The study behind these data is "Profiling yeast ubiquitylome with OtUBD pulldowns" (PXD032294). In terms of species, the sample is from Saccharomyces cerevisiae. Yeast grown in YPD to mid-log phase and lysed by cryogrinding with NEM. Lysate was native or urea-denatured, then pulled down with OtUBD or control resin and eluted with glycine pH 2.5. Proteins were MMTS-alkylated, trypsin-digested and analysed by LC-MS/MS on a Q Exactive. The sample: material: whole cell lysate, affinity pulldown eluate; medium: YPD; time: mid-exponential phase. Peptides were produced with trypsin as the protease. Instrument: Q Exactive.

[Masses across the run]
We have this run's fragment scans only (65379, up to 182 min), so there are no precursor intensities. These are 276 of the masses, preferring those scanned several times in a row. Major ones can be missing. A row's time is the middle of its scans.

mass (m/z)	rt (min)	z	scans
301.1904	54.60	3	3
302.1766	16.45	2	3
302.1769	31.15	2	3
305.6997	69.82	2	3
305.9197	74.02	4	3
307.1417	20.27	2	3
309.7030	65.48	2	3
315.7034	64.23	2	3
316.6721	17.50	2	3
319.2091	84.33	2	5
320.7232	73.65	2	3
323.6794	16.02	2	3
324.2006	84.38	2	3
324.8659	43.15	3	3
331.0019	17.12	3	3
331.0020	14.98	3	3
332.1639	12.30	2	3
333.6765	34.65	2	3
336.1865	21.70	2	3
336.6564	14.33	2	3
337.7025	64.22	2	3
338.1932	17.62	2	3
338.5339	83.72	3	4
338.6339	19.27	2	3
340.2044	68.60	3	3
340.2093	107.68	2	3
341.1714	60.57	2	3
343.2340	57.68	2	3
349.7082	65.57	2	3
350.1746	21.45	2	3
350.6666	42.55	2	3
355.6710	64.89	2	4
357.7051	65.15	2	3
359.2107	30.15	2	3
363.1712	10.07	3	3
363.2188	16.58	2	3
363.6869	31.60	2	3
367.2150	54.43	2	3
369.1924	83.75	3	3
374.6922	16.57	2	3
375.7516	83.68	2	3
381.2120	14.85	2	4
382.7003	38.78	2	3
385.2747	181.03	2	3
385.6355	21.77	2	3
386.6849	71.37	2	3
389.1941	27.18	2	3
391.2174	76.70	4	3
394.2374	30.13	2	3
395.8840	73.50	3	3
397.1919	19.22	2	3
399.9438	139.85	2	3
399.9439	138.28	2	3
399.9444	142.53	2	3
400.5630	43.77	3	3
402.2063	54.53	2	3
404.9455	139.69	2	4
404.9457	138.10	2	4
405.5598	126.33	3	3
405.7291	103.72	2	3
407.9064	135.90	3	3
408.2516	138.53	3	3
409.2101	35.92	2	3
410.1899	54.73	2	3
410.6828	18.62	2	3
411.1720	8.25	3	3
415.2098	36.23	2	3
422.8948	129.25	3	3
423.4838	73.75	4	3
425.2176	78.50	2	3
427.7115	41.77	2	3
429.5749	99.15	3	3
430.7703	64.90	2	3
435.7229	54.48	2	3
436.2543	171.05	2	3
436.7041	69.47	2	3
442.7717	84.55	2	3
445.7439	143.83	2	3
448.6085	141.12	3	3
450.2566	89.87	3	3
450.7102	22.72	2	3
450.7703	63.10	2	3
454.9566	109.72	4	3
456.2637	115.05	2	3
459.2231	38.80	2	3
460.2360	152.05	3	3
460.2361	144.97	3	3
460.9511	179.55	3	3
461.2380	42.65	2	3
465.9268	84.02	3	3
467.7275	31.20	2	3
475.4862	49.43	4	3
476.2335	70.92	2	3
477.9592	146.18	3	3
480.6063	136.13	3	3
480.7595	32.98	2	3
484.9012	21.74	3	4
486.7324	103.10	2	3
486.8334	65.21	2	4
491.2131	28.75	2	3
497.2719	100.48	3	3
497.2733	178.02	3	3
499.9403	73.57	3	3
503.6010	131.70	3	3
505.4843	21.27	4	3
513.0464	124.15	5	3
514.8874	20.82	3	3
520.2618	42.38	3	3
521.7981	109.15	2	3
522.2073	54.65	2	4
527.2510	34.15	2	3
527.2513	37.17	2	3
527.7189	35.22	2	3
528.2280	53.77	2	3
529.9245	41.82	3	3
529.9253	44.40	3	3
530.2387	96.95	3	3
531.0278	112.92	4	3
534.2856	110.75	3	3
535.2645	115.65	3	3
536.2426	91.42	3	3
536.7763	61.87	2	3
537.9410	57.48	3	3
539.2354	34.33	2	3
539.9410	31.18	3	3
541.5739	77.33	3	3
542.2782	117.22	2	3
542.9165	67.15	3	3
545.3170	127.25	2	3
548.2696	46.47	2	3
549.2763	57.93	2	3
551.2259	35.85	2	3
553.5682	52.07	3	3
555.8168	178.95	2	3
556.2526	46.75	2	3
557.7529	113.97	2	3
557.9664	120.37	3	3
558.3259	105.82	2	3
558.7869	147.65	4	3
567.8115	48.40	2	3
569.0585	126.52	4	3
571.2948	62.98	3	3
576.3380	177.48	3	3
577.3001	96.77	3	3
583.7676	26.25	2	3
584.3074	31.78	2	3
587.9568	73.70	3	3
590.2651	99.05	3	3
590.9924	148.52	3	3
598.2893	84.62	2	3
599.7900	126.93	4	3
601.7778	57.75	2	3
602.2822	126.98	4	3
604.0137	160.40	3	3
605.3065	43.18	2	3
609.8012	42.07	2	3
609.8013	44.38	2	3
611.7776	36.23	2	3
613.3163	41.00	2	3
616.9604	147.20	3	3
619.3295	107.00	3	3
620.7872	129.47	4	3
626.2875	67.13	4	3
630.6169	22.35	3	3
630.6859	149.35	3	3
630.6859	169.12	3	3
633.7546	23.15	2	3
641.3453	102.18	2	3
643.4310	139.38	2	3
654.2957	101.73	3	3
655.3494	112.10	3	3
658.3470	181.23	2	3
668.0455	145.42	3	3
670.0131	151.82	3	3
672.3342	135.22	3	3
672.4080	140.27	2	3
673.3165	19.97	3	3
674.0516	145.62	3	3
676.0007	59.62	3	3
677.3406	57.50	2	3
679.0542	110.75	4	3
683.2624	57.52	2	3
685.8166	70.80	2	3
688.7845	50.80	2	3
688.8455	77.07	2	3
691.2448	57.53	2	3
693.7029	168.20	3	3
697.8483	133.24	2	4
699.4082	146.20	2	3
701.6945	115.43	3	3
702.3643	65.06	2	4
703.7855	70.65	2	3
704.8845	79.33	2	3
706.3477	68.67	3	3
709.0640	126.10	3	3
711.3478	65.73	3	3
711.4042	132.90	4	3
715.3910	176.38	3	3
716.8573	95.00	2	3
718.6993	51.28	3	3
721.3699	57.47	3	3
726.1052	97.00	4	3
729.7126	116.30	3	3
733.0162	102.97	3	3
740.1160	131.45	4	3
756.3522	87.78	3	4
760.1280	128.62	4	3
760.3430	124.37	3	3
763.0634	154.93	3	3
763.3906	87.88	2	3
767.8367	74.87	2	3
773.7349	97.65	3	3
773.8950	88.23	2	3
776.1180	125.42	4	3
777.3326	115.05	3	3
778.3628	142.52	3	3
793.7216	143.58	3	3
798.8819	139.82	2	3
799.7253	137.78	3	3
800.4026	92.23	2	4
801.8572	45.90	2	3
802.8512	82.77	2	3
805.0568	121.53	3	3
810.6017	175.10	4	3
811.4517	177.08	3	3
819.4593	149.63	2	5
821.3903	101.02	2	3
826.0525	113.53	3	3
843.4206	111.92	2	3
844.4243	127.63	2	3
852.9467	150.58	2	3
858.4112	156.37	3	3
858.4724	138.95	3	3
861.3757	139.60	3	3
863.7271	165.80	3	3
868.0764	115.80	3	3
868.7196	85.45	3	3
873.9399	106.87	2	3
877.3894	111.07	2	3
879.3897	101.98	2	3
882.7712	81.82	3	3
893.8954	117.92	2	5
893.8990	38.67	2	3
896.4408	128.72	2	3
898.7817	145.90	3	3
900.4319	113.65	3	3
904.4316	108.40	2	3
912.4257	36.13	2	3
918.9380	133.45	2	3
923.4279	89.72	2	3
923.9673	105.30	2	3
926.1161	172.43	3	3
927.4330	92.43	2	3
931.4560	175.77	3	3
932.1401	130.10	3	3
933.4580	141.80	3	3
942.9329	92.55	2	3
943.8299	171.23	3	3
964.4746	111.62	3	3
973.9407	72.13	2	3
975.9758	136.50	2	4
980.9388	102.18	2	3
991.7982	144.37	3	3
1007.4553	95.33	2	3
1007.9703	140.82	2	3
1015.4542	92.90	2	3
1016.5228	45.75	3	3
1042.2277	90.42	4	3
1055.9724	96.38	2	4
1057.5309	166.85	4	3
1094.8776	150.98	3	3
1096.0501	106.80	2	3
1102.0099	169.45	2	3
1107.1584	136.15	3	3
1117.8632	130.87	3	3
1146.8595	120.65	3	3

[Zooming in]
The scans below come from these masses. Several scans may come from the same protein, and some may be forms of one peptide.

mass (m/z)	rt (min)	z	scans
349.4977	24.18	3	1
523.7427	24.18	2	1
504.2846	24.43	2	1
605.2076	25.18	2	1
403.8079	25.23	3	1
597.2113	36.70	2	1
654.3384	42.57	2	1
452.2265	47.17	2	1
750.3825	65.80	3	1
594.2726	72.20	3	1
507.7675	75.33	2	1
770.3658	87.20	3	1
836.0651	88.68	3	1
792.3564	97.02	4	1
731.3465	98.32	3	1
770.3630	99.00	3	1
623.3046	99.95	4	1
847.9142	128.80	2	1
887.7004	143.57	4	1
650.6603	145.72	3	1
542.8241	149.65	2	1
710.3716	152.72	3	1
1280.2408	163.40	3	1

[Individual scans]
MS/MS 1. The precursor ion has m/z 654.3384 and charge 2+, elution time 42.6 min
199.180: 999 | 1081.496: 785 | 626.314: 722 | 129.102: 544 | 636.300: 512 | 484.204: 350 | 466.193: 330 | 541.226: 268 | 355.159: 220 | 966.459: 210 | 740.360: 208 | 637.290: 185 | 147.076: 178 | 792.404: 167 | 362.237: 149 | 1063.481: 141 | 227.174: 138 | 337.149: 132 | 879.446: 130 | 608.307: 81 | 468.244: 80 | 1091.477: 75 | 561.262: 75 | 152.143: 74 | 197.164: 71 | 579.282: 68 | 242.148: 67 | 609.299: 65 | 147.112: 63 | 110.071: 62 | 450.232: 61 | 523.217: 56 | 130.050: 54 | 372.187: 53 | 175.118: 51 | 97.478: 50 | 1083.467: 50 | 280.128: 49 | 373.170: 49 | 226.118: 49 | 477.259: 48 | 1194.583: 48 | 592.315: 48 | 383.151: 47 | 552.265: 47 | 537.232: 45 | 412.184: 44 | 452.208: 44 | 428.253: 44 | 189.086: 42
Assignment: IIDSSSDLDKSK (high)
From: Leucine--tRNA ligase, cytoplasmic (CDC60, P26637)
Peaks accounted for: 147.11 y1; 362.24 y3; 477.26 y4; 792.40 y7; 879.45 y8; 966.46 y9; 1081.50 y10; 1194.58 y11; 227.17 b2; 129.10 y1-H2O; 1063.48 y10-H2O; 199.18 a2

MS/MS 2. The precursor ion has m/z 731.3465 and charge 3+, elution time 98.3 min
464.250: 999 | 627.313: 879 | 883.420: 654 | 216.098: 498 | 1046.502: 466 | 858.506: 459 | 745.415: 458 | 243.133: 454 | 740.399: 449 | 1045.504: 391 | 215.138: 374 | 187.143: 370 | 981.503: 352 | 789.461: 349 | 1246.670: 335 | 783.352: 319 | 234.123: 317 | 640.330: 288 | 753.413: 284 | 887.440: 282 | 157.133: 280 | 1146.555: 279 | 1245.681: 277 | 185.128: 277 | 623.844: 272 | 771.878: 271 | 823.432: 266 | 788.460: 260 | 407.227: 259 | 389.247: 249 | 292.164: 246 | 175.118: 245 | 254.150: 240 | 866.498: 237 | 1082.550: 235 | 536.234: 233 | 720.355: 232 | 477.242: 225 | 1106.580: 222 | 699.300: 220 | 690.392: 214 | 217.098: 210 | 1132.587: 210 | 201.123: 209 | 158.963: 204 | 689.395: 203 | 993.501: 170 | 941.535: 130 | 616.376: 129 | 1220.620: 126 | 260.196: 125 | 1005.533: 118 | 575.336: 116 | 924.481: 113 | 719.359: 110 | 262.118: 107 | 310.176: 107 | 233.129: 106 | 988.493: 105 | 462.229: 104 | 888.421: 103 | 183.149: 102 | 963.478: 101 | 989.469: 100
Assignment: IAYKEDYYTGTM[Oxidation]IYGPYK (high)
From: Leucine--tRNA ligase, cytoplasmic (CDC60, P26637)
Peaks accounted for: 310.18 y2; 407.23 y3; 464.25 y4; 627.31 y5; 740.40 y6; 887.44 y7; 988.49 y8; 1045.50 y9; 1146.56 y10; 185.13 b2; 720.36 b6; 883.42 b7; 783.35 b13 2+; 292.16 y2-H2O; 823.43 y7-CH4SO; 924.48 y8-CH4SO; 981.50 y9-CH4SO; 1082.55 y10-CH4SO; 157.13 a2; 536.23 internal YKED; 1046.50 y9 isotope

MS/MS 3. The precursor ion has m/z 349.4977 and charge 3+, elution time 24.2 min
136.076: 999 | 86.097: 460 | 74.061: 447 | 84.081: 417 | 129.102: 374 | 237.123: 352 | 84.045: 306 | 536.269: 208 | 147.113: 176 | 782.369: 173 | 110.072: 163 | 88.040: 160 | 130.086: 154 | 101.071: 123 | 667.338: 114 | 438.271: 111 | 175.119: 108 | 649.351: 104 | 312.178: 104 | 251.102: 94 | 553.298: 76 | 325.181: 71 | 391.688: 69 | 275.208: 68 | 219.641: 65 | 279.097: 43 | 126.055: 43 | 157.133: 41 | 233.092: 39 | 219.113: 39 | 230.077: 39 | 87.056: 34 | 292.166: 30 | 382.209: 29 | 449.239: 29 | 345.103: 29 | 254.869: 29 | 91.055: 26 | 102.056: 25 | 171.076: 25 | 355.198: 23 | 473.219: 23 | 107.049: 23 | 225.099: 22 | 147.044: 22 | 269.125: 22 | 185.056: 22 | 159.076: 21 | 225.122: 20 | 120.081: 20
Assignment: TYDNDYKK (high)
From: Oligopeptide transporter 1 (OPT1, P40897)
Peaks accounted for: 147.11 y1; 74.06 y1 2+; 275.21 y2; 438.27 y3; 219.64 y3 2+; 553.30 y4; 667.34 y5; 782.37 y6; 391.69 y6 2+; 473.22 y7 2+; 129.10 y1-H2O; 130.09 y1-NH3; 536.27 y4-NH3; 237.12 a2; 230.08 internal DN; 251.10 internal YD-CO; 279.10 internal YD; 292.17 internal YK; 345.10 internal DND; 84.08 immonium K-NH3; 87.06 immonium N; 88.04 immonium D; 136.08 immonium Y

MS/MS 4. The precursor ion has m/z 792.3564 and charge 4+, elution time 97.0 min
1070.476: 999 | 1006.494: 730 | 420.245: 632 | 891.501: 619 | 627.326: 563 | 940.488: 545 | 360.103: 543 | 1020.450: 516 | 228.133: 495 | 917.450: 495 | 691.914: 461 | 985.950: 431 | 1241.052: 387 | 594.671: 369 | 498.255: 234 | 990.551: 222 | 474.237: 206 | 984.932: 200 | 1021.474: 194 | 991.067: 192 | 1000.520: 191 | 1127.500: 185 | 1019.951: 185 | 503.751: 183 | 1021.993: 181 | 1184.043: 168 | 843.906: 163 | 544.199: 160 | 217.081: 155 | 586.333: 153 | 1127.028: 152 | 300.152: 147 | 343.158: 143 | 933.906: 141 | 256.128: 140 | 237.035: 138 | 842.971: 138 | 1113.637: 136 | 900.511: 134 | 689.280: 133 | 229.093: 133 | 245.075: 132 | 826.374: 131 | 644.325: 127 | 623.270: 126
Assignment: NIDEDVNNLTATTDEEDRDPESQKFDR (fairly high)
From: Oligopeptide transporter 1 (OPT1, P40897)
Peaks accounted for: 1006.49 y8; 503.75 y8 2+; 933.91 y15 2+; 1019.95 y17 2+; 1070.48 y18 2+; 1127.03 y19 2+; 1184.04 y20 2+; 1241.05 y21 2+; 228.13 b2; 343.16 b3; 360.10 internal DED

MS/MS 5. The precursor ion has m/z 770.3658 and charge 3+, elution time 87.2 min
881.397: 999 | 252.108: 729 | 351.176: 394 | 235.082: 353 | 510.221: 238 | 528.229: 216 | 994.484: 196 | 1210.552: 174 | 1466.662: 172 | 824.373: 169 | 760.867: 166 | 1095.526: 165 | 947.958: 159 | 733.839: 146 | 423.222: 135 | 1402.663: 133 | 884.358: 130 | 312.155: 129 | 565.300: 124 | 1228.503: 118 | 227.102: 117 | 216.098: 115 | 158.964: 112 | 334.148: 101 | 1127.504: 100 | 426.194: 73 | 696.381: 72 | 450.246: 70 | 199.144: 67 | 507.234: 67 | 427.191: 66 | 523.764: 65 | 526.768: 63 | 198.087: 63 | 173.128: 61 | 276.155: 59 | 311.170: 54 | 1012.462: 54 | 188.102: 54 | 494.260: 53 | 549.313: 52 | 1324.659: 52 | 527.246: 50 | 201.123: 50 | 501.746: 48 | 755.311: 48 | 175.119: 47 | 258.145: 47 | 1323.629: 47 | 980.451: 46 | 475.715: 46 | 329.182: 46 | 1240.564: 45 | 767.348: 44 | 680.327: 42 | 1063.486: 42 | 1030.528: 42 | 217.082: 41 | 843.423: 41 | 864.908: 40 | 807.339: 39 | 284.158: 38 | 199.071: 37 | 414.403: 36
Assignment: NHVVVFM[Oxidation]PEIDKETM[Oxidation]GGSMR (fairly high)
From: CTP synthase 1 (URA7, P28274)
Peaks accounted for: 175.12 y1; 507.23 y5; 755.31 y7; 884.36 y8; 1012.46 y9; 1240.56 y11; 1466.66 y13; 733.84 y13 2+; 252.11 b2; 351.18 b3; 450.25 b4; 549.31 b5; 696.38 b6; 843.42 b7; 1063.49 y10-CH4SO; 1402.66 y13-CH4SO; 235.08 b2-NH3; 334.15 b3-NH3
Probable co-eluting peptide: QSLDTIGGSDAAFEK, 2+, precursor 769.87. Ions: 216.10 b2; 276.16 y2; 329.18 b3; 423.22 y3; 494.26 y4; 565.30 y5; 680.33 y6; 824.37 y8; 881.40 y9; 994.48 y10; 1095.53 y11; 1210.55 y12

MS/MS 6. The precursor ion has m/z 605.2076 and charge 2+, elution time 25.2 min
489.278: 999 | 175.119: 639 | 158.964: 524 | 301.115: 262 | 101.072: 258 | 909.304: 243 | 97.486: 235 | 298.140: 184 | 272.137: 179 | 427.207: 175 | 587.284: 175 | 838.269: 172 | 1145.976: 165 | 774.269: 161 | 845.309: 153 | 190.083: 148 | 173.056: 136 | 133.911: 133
Assignment: DGQAC[Methylthio]M[Oxidation]DHDR (high)
From: Leucine--tRNA ligase, cytoplasmic (CDC60, P26637)
Peaks accounted for: 175.12 y1; 427.21 y3; 838.27 y6; 909.30 y7; 173.06 b2; 301.12 b3; 272.14 y2-H2O; 774.27 y6-CH4SO; 845.31 y7-CH4SO; 101.07 immonium Q

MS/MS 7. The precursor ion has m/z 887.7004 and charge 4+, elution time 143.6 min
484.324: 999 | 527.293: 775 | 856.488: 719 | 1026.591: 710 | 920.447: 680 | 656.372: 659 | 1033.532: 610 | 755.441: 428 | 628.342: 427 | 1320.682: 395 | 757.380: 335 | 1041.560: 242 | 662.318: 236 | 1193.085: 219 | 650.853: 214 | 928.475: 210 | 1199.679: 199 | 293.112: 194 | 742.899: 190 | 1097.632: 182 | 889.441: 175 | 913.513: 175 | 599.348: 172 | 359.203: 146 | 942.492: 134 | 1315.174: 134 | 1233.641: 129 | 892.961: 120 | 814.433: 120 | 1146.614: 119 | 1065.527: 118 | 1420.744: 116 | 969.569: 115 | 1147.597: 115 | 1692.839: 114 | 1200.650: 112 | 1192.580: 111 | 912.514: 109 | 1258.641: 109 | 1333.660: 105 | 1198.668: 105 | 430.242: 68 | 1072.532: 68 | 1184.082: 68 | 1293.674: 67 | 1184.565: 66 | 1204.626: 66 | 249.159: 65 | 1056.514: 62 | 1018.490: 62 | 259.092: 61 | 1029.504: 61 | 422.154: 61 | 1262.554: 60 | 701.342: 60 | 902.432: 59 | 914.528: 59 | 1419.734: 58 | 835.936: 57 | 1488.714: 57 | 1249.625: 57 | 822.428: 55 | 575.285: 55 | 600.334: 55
Assignment: HATRPPLPTLDTPSWNAN[Deamidated]SAVSSIIYETPAPSR (fairly high)
From: Acetolactate synthase small subunit, mitochondrial (ILV6, P25605)
Peaks accounted for: 359.20 y3; 430.24 y4; 527.29 y5; 628.34 y6; 757.38 y7; 920.45 y8; 1033.53 y9; 1146.61 y10; 1233.64 y11; 1320.68 y12; 1419.73 y13; 1692.84 y16; 600.33 b11 2+; 650.85 b12 2+; 742.90 b14 2+; 835.94 b15 2+; 892.96 b16 2+; 928.48 b17 2+; 1029.50 b19 2+; 902.43 y8-H2O; 1056.51 b20-NH3 2+; 1192.58 b23-H2O 2+; 1193.09 b23-NH3 2+; 1249.63 b24-NH3 2+; 293.11 internal YE

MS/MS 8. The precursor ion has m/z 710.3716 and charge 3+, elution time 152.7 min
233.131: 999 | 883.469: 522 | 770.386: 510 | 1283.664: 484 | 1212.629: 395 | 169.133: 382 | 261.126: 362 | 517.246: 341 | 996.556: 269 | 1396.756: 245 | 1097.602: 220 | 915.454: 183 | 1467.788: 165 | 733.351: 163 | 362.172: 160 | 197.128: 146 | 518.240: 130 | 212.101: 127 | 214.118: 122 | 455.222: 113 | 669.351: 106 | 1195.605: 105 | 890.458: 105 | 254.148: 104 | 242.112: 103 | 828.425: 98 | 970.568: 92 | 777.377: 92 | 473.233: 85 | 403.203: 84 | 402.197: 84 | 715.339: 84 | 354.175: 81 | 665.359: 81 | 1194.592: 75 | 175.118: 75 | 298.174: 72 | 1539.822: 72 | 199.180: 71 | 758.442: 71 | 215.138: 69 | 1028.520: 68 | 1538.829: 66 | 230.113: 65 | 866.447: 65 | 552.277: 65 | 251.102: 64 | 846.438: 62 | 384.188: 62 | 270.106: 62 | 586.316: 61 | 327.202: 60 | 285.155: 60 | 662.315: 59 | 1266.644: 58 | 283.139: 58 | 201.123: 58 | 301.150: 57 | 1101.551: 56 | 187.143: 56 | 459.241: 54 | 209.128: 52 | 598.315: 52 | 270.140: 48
Assignment: KTSPTFDIPNISYIEFTR (fairly high)
From: Homeostatic regulator of DAG (CRM2, Q12275)
Peaks accounted for: 175.12 y1; 552.28 y4; 665.36 y5; 828.43 y6; 915.45 y7; 777.38 b7; 890.46 b8; 1101.55 b10; 1283.66 b12-H2O

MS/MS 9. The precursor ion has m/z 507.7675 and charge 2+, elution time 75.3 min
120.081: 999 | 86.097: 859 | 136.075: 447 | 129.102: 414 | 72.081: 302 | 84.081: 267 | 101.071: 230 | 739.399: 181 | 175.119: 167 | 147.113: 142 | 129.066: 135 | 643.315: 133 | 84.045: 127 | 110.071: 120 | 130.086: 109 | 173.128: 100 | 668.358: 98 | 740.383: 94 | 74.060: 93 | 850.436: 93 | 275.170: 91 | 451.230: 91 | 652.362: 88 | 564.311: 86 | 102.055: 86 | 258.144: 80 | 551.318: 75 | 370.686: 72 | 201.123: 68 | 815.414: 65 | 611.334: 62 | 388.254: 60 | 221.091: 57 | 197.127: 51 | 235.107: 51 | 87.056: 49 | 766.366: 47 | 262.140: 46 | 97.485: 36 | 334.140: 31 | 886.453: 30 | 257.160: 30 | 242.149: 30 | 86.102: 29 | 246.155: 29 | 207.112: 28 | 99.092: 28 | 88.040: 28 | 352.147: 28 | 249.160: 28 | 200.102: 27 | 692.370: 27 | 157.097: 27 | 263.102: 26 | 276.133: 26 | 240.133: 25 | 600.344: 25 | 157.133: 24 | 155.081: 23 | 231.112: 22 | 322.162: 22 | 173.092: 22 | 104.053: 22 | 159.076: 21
Assignment: GAFSTYIQK (high)
From: N-alpha-acetyltransferase 35, NatC auxiliary subunit (MAK10, Q02197)
Peaks accounted for: 147.11 y1; 275.17 y2; 388.25 y3; 551.32 y4; 652.36 y5; 739.40 y6; 886.45 y7; 129.07 b2; 276.13 b3; 129.10 y1-H2O; 130.09 y1-NH3; 257.16 y2-H2O; 258.14 y2-NH3; 101.07 a2; 207.11 internal FS-CO; 235.11 internal FS; 242.15 internal IQ; 334.14 internal STY-H2O; 352.15 internal STY; 74.06 immonium T; 84.05 immonium Q-NH3; 84.08 immonium K-NH3; 86.10 immonium L/I; 120.08 immonium F; 136.08 immonium Y
Probable co-eluting peptide: YGTQIFER, 2+, precursor 507.26. Ions: 175.12 y1; 221.09 b2; 451.23 y3; 564.31 y4; 692.37 y5; 850.44 y7

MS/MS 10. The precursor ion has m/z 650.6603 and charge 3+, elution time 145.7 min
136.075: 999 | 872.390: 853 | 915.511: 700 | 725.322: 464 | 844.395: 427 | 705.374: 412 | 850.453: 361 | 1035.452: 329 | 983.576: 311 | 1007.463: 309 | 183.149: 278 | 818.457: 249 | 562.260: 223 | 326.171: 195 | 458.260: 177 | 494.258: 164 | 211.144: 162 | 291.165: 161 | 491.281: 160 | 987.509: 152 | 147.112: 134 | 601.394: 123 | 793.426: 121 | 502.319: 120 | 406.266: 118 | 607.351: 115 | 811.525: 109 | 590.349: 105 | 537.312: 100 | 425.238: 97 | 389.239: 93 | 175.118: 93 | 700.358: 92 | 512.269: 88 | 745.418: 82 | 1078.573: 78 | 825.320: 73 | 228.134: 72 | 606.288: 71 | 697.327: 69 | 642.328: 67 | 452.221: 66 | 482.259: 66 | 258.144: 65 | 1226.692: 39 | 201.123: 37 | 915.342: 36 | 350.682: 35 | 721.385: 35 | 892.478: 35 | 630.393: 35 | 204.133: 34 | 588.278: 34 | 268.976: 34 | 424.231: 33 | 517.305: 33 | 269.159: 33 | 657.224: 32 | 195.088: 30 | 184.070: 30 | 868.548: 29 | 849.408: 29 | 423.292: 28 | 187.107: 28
Assignment: REFEYFYPLDVSISGK (high)
From: Leucine--tRNA ligase, cytoplasmic (CDC60, P26637)
Peaks accounted for: 147.11 y1; 204.13 y2; 291.17 y3; 491.28 y5; 590.35 y6; 705.37 y7; 818.46 y8; 915.51 y9; 458.26 y9 2+; 1078.57 y10; 562.26 b4; 725.32 b5; 872.39 b6; 1035.45 b7; 187.11 y2-NH3; 697.33 a5; 844.40 a6; 1007.46 a7; 183.15 internal PL-CO; 201.12 internal SI; 211.14 internal PL; 258.14 internal ISG; 326.17 internal PLD; 425.24 internal PLDV; 512.27 internal PLDVS; 136.08 immonium Y

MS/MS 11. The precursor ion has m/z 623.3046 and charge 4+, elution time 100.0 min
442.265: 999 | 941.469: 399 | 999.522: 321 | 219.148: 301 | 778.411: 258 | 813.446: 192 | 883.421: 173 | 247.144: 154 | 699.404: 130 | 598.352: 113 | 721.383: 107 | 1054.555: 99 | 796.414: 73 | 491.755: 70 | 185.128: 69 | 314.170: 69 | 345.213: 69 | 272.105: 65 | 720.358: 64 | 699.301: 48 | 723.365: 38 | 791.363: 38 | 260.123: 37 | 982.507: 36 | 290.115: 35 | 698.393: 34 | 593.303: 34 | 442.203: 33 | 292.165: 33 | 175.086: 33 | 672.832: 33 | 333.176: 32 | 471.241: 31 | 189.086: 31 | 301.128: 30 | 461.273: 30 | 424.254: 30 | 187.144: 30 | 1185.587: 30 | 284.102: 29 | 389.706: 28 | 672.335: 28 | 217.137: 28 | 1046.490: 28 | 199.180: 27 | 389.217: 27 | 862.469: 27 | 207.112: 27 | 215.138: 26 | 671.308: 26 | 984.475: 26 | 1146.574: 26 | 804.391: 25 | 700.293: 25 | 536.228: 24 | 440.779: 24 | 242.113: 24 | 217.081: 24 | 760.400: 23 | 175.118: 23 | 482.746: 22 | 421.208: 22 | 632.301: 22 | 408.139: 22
Relative to scan 2, the neutral mass is about 298.17 Da heavier. The peaks in common include that scan's b2, b6 and b7. Shifted by that mass: that scan's y7 to 1185.59 (y10 here).
Assignment: IAYKEDYYTGTMIYGPYKGEK (high)
From: Leucine--tRNA ligase, cytoplasmic (CDC60, P26637)
Peaks accounted for: 333.18 y3; 461.27 y4; 721.38 y6; 778.41 y7; 389.71 y7 2+; 941.47 y8; 471.24 y8 2+; 1054.56 y9; 1185.59 y10; 593.30 y10 2+; 672.34 y12 2+; 804.39 y14 2+; 185.13 b2; 720.36 b6; 883.42 b7; 1046.49 b8; 760.40 y7-H2O; 242.11 internal TGT-H2O; 260.12 internal TGT; 272.11 internal GTM-H2O; 290.12 internal GTM; 389.22 internal PYK; 408.14 internal EDY; 421.21 internal YKE; 672.83 y12 2+ isotope
Probable co-eluting peptide: VFWNTGVPPTK, 2+, precursor 623.33. Ions: 247.14 b2; 345.21 y3; 442.27 y4; 598.35 y6; 699.40 y7; 813.45 y8; 999.52 y9

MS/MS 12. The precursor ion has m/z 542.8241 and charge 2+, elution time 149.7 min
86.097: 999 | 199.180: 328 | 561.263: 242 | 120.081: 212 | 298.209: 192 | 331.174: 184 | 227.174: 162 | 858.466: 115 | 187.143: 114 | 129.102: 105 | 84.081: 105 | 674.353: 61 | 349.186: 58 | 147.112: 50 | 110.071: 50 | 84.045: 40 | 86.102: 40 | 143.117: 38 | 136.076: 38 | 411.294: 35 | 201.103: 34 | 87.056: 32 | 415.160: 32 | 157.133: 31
Assignment: ILALLPDW[Oxidation]K (medium)
From: Oligopeptide transporter 1 (OPT1, P40897), if the peptide is right
Peaks accounted for: 147.11 y1; 349.19 y2; 561.26 y4; 674.35 y5; 858.47 y7; 227.17 b2; 298.21 b3; 411.29 b4; 129.10 y1-H2O; 331.17 y2-H2O; 199.18 a2; 415.16 internal PDW[Oxidation]; 84.08 immonium K-NH3; 86.10 immonium L/I

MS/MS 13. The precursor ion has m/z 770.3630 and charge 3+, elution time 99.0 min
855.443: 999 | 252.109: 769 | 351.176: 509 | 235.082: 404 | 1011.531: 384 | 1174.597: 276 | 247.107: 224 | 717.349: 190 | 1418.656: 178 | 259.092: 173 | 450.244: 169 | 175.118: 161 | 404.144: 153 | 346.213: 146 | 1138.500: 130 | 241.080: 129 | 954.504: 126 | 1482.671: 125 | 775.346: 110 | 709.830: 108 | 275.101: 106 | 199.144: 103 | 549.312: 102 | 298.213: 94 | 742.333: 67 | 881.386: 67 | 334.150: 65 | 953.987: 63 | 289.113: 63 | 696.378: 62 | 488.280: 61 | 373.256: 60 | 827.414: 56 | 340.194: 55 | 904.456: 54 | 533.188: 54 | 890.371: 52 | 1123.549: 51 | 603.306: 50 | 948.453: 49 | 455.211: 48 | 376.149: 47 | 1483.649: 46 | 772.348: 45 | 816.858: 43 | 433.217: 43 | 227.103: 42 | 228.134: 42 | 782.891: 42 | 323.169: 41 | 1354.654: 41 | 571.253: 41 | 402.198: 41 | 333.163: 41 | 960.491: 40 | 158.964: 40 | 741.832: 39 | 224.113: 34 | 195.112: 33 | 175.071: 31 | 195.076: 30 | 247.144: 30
Same precursor as scan 5, but 12 min later. A modification may sit on another residue here, which would move the fragments between the two sites. Shared peaks include that scan's b2, b3, b4, b5, b6 and y1.
Assignment: NHVVVFMPEIDKETM[Oxidation]GGSM[Oxidation]R (fairly high)
From: CTP synthase 1 (URA7, P28274)
Peaks accounted for: 175.12 y1; 741.83 y13 2+; 252.11 b2; 351.18 b3; 450.24 b4; 549.31 b5; 696.38 b6; 827.41 b7; 1418.66 y13-CH4SO; 709.83 y13-CH4SO 2+; 235.08 b2-NH3; 333.16 b3-H2O; 334.15 b3-NH3; 433.22 b4-NH3; 224.11 a2; 298.21 internal VVV; 346.21 internal VVF; 455.21 internal PEID; 742.33 y13 2+ isotope

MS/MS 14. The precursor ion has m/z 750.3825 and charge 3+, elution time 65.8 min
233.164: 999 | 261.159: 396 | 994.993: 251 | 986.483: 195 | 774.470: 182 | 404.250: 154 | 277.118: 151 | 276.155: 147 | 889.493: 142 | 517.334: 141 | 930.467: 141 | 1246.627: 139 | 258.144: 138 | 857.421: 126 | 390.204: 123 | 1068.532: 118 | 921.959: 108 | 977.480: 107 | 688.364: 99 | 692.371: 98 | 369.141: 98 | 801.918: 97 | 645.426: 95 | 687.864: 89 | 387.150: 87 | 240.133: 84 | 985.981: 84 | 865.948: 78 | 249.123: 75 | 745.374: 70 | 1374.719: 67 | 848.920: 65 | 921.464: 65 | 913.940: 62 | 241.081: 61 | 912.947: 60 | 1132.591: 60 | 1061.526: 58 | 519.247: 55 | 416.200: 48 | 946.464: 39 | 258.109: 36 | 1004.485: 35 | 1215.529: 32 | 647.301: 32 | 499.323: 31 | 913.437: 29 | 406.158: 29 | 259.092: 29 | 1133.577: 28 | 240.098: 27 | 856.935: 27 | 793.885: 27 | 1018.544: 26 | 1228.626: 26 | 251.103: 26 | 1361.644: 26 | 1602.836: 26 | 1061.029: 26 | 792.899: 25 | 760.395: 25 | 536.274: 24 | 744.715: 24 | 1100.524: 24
Assignment: unidentified

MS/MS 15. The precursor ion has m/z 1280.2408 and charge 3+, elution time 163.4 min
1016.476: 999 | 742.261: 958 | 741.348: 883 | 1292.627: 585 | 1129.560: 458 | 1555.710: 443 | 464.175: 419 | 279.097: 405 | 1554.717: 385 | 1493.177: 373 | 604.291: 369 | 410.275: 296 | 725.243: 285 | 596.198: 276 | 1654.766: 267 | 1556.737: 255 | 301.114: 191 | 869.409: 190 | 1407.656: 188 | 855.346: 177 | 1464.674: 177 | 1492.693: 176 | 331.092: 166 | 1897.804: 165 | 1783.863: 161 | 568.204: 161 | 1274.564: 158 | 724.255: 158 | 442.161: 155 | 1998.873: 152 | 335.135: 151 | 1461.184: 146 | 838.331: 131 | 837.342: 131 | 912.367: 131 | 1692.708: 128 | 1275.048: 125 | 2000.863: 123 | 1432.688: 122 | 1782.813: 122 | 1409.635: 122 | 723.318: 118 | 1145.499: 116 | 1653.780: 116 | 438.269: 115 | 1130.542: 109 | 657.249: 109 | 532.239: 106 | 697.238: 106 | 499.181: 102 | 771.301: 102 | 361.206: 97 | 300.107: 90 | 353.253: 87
Assignment: DYYGNEIGPLGISADQM[Oxidation]TDEVFDYIFQHQDDVK (high)
From: Leucine--tRNA ligase, cytoplasmic (CDC60, P26637)
Peaks accounted for: 361.21 y3; 604.29 y5; 741.35 y6; 869.41 y7; 1016.48 y8; 1129.56 y9; 1407.66 y11; 1554.72 y12; 1653.78 y13; 1782.81 y14; 1998.87 y16; 1492.69 y26 2+; 279.10 b2; 442.16 b3; 499.18 b4; 742.26 b6; 855.35 b7; 912.37 b8; 1292.63 b12; 596.20 b5-NH3; 724.26 b6-H2O; 725.24 b6-NH3; 837.34 b7-H2O; 838.33 b7-NH3; 1432.69 b14-H2O; 1274.56 parent-NH3 3+; 301.11 internal GNE; 335.14 internal YGN; 464.18 internal YGNE; 1555.71 y12 isotope

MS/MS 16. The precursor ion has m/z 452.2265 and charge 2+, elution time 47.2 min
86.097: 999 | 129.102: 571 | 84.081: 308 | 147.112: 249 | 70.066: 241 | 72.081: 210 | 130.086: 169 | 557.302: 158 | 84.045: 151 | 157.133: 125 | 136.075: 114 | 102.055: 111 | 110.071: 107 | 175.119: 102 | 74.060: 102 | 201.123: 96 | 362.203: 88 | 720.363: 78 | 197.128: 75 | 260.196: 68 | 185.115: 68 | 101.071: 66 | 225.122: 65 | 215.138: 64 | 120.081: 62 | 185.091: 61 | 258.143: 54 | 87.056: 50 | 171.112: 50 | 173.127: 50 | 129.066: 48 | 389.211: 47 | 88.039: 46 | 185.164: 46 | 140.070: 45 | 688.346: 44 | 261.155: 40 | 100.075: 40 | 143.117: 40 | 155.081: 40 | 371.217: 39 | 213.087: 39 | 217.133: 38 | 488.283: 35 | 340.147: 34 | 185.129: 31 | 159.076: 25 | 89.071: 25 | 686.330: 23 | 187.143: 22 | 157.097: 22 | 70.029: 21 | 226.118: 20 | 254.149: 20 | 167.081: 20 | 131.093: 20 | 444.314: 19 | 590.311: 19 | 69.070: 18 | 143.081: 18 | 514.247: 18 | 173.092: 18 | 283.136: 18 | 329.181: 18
Assignment: no peptide assigned

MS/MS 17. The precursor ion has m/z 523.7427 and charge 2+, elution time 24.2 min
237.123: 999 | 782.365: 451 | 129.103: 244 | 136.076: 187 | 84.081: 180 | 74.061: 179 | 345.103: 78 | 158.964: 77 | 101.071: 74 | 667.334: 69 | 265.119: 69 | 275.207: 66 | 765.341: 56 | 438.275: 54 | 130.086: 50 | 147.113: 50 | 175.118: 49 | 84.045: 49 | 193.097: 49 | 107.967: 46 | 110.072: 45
Same neutral mass as scan 3, in a different charge state and at about the same time. Shared peaks include that scan's y1, y2, y3, y5 and y6.
Assignment: TYDNDYKK (high)
From: Oligopeptide transporter 1 (OPT1, P40897)
Peaks accounted for: 147.11 y1; 275.21 y2; 438.28 y3; 667.33 y5; 782.37 y6; 265.12 b2; 129.10 y1-H2O; 130.09 y1-NH3; 765.34 y6-NH3; 74.06 a1; 237.12 a2; 345.10 internal DND; 84.08 immonium K-NH3; 136.08 immonium Y

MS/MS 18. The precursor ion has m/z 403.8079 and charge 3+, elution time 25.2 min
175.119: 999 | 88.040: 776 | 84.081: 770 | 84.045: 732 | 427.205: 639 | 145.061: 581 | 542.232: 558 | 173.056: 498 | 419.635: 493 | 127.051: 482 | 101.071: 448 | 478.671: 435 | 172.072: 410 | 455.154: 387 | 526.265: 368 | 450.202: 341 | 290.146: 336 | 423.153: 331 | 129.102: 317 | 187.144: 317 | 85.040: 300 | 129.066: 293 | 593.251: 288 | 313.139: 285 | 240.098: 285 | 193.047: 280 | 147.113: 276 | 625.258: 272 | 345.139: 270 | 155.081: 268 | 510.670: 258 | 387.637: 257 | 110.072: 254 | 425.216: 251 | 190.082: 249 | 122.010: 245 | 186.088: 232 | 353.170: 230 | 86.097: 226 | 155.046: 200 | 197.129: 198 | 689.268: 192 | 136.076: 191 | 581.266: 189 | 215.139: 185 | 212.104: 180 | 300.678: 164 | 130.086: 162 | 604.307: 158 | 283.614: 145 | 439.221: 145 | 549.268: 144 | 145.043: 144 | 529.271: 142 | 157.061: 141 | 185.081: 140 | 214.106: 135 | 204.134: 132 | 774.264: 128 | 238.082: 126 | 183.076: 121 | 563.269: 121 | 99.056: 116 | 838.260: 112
Same neutral mass as scan 6, in a different charge state and at about the same time. Recurring here: scan 6's b2, y1, y3 and y6.
Assignment: DGQAC[Methylthio]M[Oxidation]DHDR (high)
From: Leucine--tRNA ligase, cytoplasmic (CDC60, P26637)
Peaks accounted for: 175.12 y1; 290.15 y2; 427.21 y3; 214.11 y3 2+; 542.23 y4; 689.27 y5; 345.14 y5 2+; 838.26 y6; 419.64 y6 2+; 455.15 y7 2+; 173.06 b2; 313.14 y5-CH4SO 2+; 774.26 y6-CH4SO; 387.64 y6-CH4SO 2+; 423.15 y7-CH4SO 2+; 510.67 y8-NH3 2+; 155.05 b2-H2O; 88.04 a1; 145.06 a2; 84.05 immonium Q-NH3; 101.07 immonium Q; 110.07 immonium H

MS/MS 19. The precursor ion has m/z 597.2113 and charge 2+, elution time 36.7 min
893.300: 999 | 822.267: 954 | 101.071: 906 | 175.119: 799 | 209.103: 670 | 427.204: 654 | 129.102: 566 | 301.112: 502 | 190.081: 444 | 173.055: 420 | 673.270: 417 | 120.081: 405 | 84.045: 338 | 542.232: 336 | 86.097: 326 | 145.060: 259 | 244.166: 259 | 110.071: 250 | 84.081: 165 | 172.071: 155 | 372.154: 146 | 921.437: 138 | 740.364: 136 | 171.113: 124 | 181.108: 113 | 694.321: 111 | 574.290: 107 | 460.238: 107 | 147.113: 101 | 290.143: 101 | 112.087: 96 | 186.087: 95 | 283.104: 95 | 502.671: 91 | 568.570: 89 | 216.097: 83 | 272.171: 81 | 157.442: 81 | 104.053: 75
Relative to scan 6, this peptide measures about 15.99 Da lighter. The peaks in common include scan 6's b2, b3, y1 and y3. Moved by the same mass: scan 6's y6 to 822.27, y7 to 893.30.
Assignment: DGQAC[Methylthio]MDHDR (high)
From: Leucine--tRNA ligase, cytoplasmic (CDC60, P26637)
Peaks accounted for: 175.12 y1; 290.14 y2; 427.20 y3; 542.23 y4; 673.27 y5; 822.27 y6; 893.30 y7; 173.06 b2; 301.11 b3; 372.15 b4; 502.67 y8-NH3 2+; 283.10 b3-H2O; 145.06 a2; 186.09 internal GQ; 84.05 immonium Q-NH3; 101.07 immonium Q; 104.05 immonium M; 110.07 immonium H; 112.09 immonium R-NH3

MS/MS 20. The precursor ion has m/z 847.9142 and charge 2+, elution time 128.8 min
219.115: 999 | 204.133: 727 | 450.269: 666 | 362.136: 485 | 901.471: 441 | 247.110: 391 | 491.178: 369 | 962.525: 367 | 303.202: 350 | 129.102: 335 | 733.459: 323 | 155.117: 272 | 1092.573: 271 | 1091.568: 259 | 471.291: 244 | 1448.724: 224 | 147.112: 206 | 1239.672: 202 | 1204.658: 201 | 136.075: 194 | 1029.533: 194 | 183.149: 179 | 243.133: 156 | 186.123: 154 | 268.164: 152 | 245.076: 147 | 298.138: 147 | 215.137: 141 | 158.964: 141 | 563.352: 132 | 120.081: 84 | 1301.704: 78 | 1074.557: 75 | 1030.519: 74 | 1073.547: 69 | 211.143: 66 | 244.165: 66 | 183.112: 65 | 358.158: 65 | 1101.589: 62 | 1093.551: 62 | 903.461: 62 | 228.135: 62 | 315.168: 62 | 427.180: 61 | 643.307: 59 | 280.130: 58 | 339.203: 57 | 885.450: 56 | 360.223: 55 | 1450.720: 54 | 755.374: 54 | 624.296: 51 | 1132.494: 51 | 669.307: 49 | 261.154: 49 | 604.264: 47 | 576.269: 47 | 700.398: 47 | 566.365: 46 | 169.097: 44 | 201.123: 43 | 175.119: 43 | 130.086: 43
Assignment: M[Oxidation]VDELENN[Deamidated]GLIFVGK (fairly high); else M[Oxidation]VDELEN[Deamidated]NGLIFVGK (very low)
The doubt is over which residue is modified.
From: CTP synthase 1 (URA7, P28274)
Peaks accounted for (first sequence): 147.11 y1; 204.13 y2; 303.20 y3; 450.27 y4; 563.35 y5; 733.46 y7; 962.53 y9; 1091.57 y10; 1204.66 y11; 1448.72 y13; 247.11 b2; 362.14 b3; 491.18 b4; 604.26 b5; 129.10 y1-H2O; 130.09 y1-NH3; 186.12 y2-H2O; 1073.55 y10-H2O; 183.11 b2-CH4SO; 298.14 b3-CH4SO; 427.18 b4-CH4SO; 669.31 b6-CH4SO; 219.12 a2; 576.27 a5; 215.14 internal EL-CO; 243.13 internal EL; 245.08 internal DE; 358.16 internal DEL; 120.08 immonium F; 1074.56 y10-H2O isotope; 1092.57 y10 isotope

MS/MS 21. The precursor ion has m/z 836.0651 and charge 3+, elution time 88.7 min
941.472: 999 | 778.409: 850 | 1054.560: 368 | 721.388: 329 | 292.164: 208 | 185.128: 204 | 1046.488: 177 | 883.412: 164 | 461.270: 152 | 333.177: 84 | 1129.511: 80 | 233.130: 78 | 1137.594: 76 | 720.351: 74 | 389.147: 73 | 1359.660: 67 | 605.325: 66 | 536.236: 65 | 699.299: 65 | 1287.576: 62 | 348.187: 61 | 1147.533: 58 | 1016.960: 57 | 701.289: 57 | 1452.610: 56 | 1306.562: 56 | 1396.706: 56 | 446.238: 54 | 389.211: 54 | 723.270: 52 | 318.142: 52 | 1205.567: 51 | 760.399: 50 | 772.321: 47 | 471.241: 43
Relative to scan 11, the neutral mass is about 15.98 Da heavier. The peaks in common include scan 11's b8, y3, y4, y6, y7, y8, y8 2+ and y9.
Assignment: IAYKEDYYTGTM[Oxidation]IYGPYKGEK (high)
From: Leucine--tRNA ligase, cytoplasmic (CDC60, P26637)
Peaks accounted for: 333.18 y3; 461.27 y4; 721.39 y6; 778.41 y7; 941.47 y8; 471.24 y8 2+; 1054.56 y9; 1359.66 y12; 185.13 b2; 348.19 b3; 605.33 b5; 720.35 b6; 883.41 b7; 1046.49 b8; 1147.53 b9; 1452.61 b12; 760.40 y7-H2O; 1137.59 y10-CH4SO; 1396.71 y13-CH4SO; 1129.51 b9-H2O; 1287.58 b11-H2O; 292.16 internal YK; 446.24 internal GPYK; 536.24 internal YKED

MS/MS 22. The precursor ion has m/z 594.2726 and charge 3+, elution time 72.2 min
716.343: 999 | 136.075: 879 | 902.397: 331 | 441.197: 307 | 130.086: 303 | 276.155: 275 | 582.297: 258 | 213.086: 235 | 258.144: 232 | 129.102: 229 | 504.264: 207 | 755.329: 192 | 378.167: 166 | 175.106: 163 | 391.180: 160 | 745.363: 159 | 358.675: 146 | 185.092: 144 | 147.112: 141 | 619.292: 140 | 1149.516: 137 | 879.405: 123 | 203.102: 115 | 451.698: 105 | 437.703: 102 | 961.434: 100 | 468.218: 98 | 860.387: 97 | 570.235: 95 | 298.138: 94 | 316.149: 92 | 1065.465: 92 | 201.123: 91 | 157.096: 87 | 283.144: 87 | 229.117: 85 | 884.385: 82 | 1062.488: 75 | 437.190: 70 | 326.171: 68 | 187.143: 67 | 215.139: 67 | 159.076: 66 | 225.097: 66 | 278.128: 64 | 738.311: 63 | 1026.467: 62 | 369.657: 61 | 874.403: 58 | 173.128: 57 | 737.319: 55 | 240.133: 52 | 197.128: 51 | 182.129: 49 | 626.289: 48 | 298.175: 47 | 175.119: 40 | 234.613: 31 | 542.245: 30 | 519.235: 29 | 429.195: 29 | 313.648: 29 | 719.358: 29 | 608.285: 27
Assignment: KDSHSAEFYPDIDEK (high)
From: CTP synthase 1 (URA7, P28274)
Peaks accounted for: 147.11 y1; 276.16 y2; 391.18 y3; 504.26 y4; 619.29 y5; 716.34 y6; 358.68 y6 2+; 879.41 y7; 1026.47 y8; 468.22 b4; 234.61 b4 2+; 278.13 b5 2+; 626.29 b6; 313.65 b6 2+; 755.33 b7; 378.17 b7 2+; 902.40 b8; 451.70 b8 2+; 1065.47 b9; 129.10 y1-H2O; 130.09 y1-NH3; 258.14 y2-H2O; 737.32 b7-H2O; 369.66 b7-NH3 2+; 884.39 b8-H2O; 874.40 a8; 159.08 internal SA; 185.09 internal PD-CO; 201.12 internal DI-CO; 213.09 internal PD; 225.10 internal SH; 229.12 internal DI; 326.17 internal PDI; 441.20 internal PDID; 570.24 internal PDIDE; 136.08 immonium Y
Probable co-eluting peptide: TTLDSLSTTDYPNSHK, 3+, precursor 593.95. Ions: 203.10 b2; 582.30 y5; 745.36 y6; 860.39 y7; 961.43 y8; 1149.52 y10

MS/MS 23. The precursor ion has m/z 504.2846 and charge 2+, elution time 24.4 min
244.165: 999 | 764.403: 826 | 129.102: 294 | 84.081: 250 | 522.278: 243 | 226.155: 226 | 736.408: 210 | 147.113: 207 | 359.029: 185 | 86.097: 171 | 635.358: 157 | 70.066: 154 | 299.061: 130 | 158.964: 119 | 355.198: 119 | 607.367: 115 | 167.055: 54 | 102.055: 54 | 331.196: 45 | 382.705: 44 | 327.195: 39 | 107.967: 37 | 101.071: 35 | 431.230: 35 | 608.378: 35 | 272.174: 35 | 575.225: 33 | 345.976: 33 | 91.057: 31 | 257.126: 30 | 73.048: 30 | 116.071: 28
Assignment: VREHIEPK (fairly high)
From: Leucine--tRNA ligase, cytoplasmic (CDC60, P26637)
Peaks accounted for: 147.11 y1; 244.17 y2; 522.28 b4; 635.36 b5; 764.40 b6; 382.71 b6 2+; 431.23 b7 2+; 129.10 y1-H2O; 226.16 y2-H2O; 355.20 y3-H2O; 607.37 a5; 736.41 a6; 70.07 immonium P; 84.08 immonium K-NH3; 86.10 immonium L/I; 102.06 immonium E

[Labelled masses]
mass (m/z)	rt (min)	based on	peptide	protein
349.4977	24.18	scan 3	TYDNDYKK	OPT1
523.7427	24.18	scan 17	TYDNDYKK	OPT1
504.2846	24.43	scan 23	VREHIEPK	CDC60
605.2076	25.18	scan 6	DGQAC[Methylthio]M[Oxidation]DHDR	CDC60
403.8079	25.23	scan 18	DGQAC[Methylthio]M[Oxidation]DHDR	CDC60
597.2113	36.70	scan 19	DGQAC[Methylthio]MDHDR	CDC60
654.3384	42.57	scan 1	IIDSSSDLDKSK	CDC60
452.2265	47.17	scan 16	unknown	-
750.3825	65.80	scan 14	unknown	-
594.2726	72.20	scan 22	KDSHSAEFYPDIDEK	URA7
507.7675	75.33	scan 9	GAFSTYIQK	MAK10
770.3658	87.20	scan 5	NHVVVFM[Oxidation]PEIDKETM[Oxidation]GGSMR	URA7
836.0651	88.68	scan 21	IAYKEDYYTGTM[Oxidation]IYGPYKGEK	CDC60
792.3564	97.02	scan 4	NIDEDVNNLTATTDEEDRDPESQKFDR	OPT1
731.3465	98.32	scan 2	IAYKEDYYTGTM[Oxidation]IYGPYK	CDC60
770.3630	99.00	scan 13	NHVVVFMPEIDKETM[Oxidation]GGSM[Oxidation]R	URA7
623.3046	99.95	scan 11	IAYKEDYYTGTMIYGPYKGEK	CDC60
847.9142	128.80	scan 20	M[Oxidation]VDELENN[Deamidated]GLIFVGK (site uncertain)	URA7
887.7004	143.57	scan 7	HATRPPLPTLDTPSWNAN[Deamidated]SAVSSIIYETPAPSR	ILV6
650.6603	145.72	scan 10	REFEYFYPLDVSISGK	CDC60
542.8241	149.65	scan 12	ILALLPDW[Oxidation]K (uncertain)	OPT1, if the peptide is right
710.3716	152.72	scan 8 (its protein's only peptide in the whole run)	KTSPTFDIPNISYIEFTR	CRM2 (rests on one peptide)
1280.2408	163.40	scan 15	DYYGNEIGPLGISADQM[Oxidation]TDEVFDYIFQHQDDVK	CDC60

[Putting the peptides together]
- Scans 1, 2, 6, 10, 11, 15, 18, 19, 21 and 23: 7 peptides of Leucine--tRNA ligase, cytoplasmic (CDC60, P26637). These scans cover residues 258-267, 295-306, 482-502, 629-661, 675-690 and 982-989 of its 1090 residues.
- Scans 3, 4 and 17: 2 peptides of Oligopeptide transporter 1 (OPT1, P40897). These scans cover residues 39-65 and 776-783 of its 799 residues. Scan 12 may belong here too.
- Scans 5, 13, 20 and 22: 3 peptides of CTP synthase 1 (URA7, P28274). These scans cover residues 422-456 and 497-511 of its 579 residues.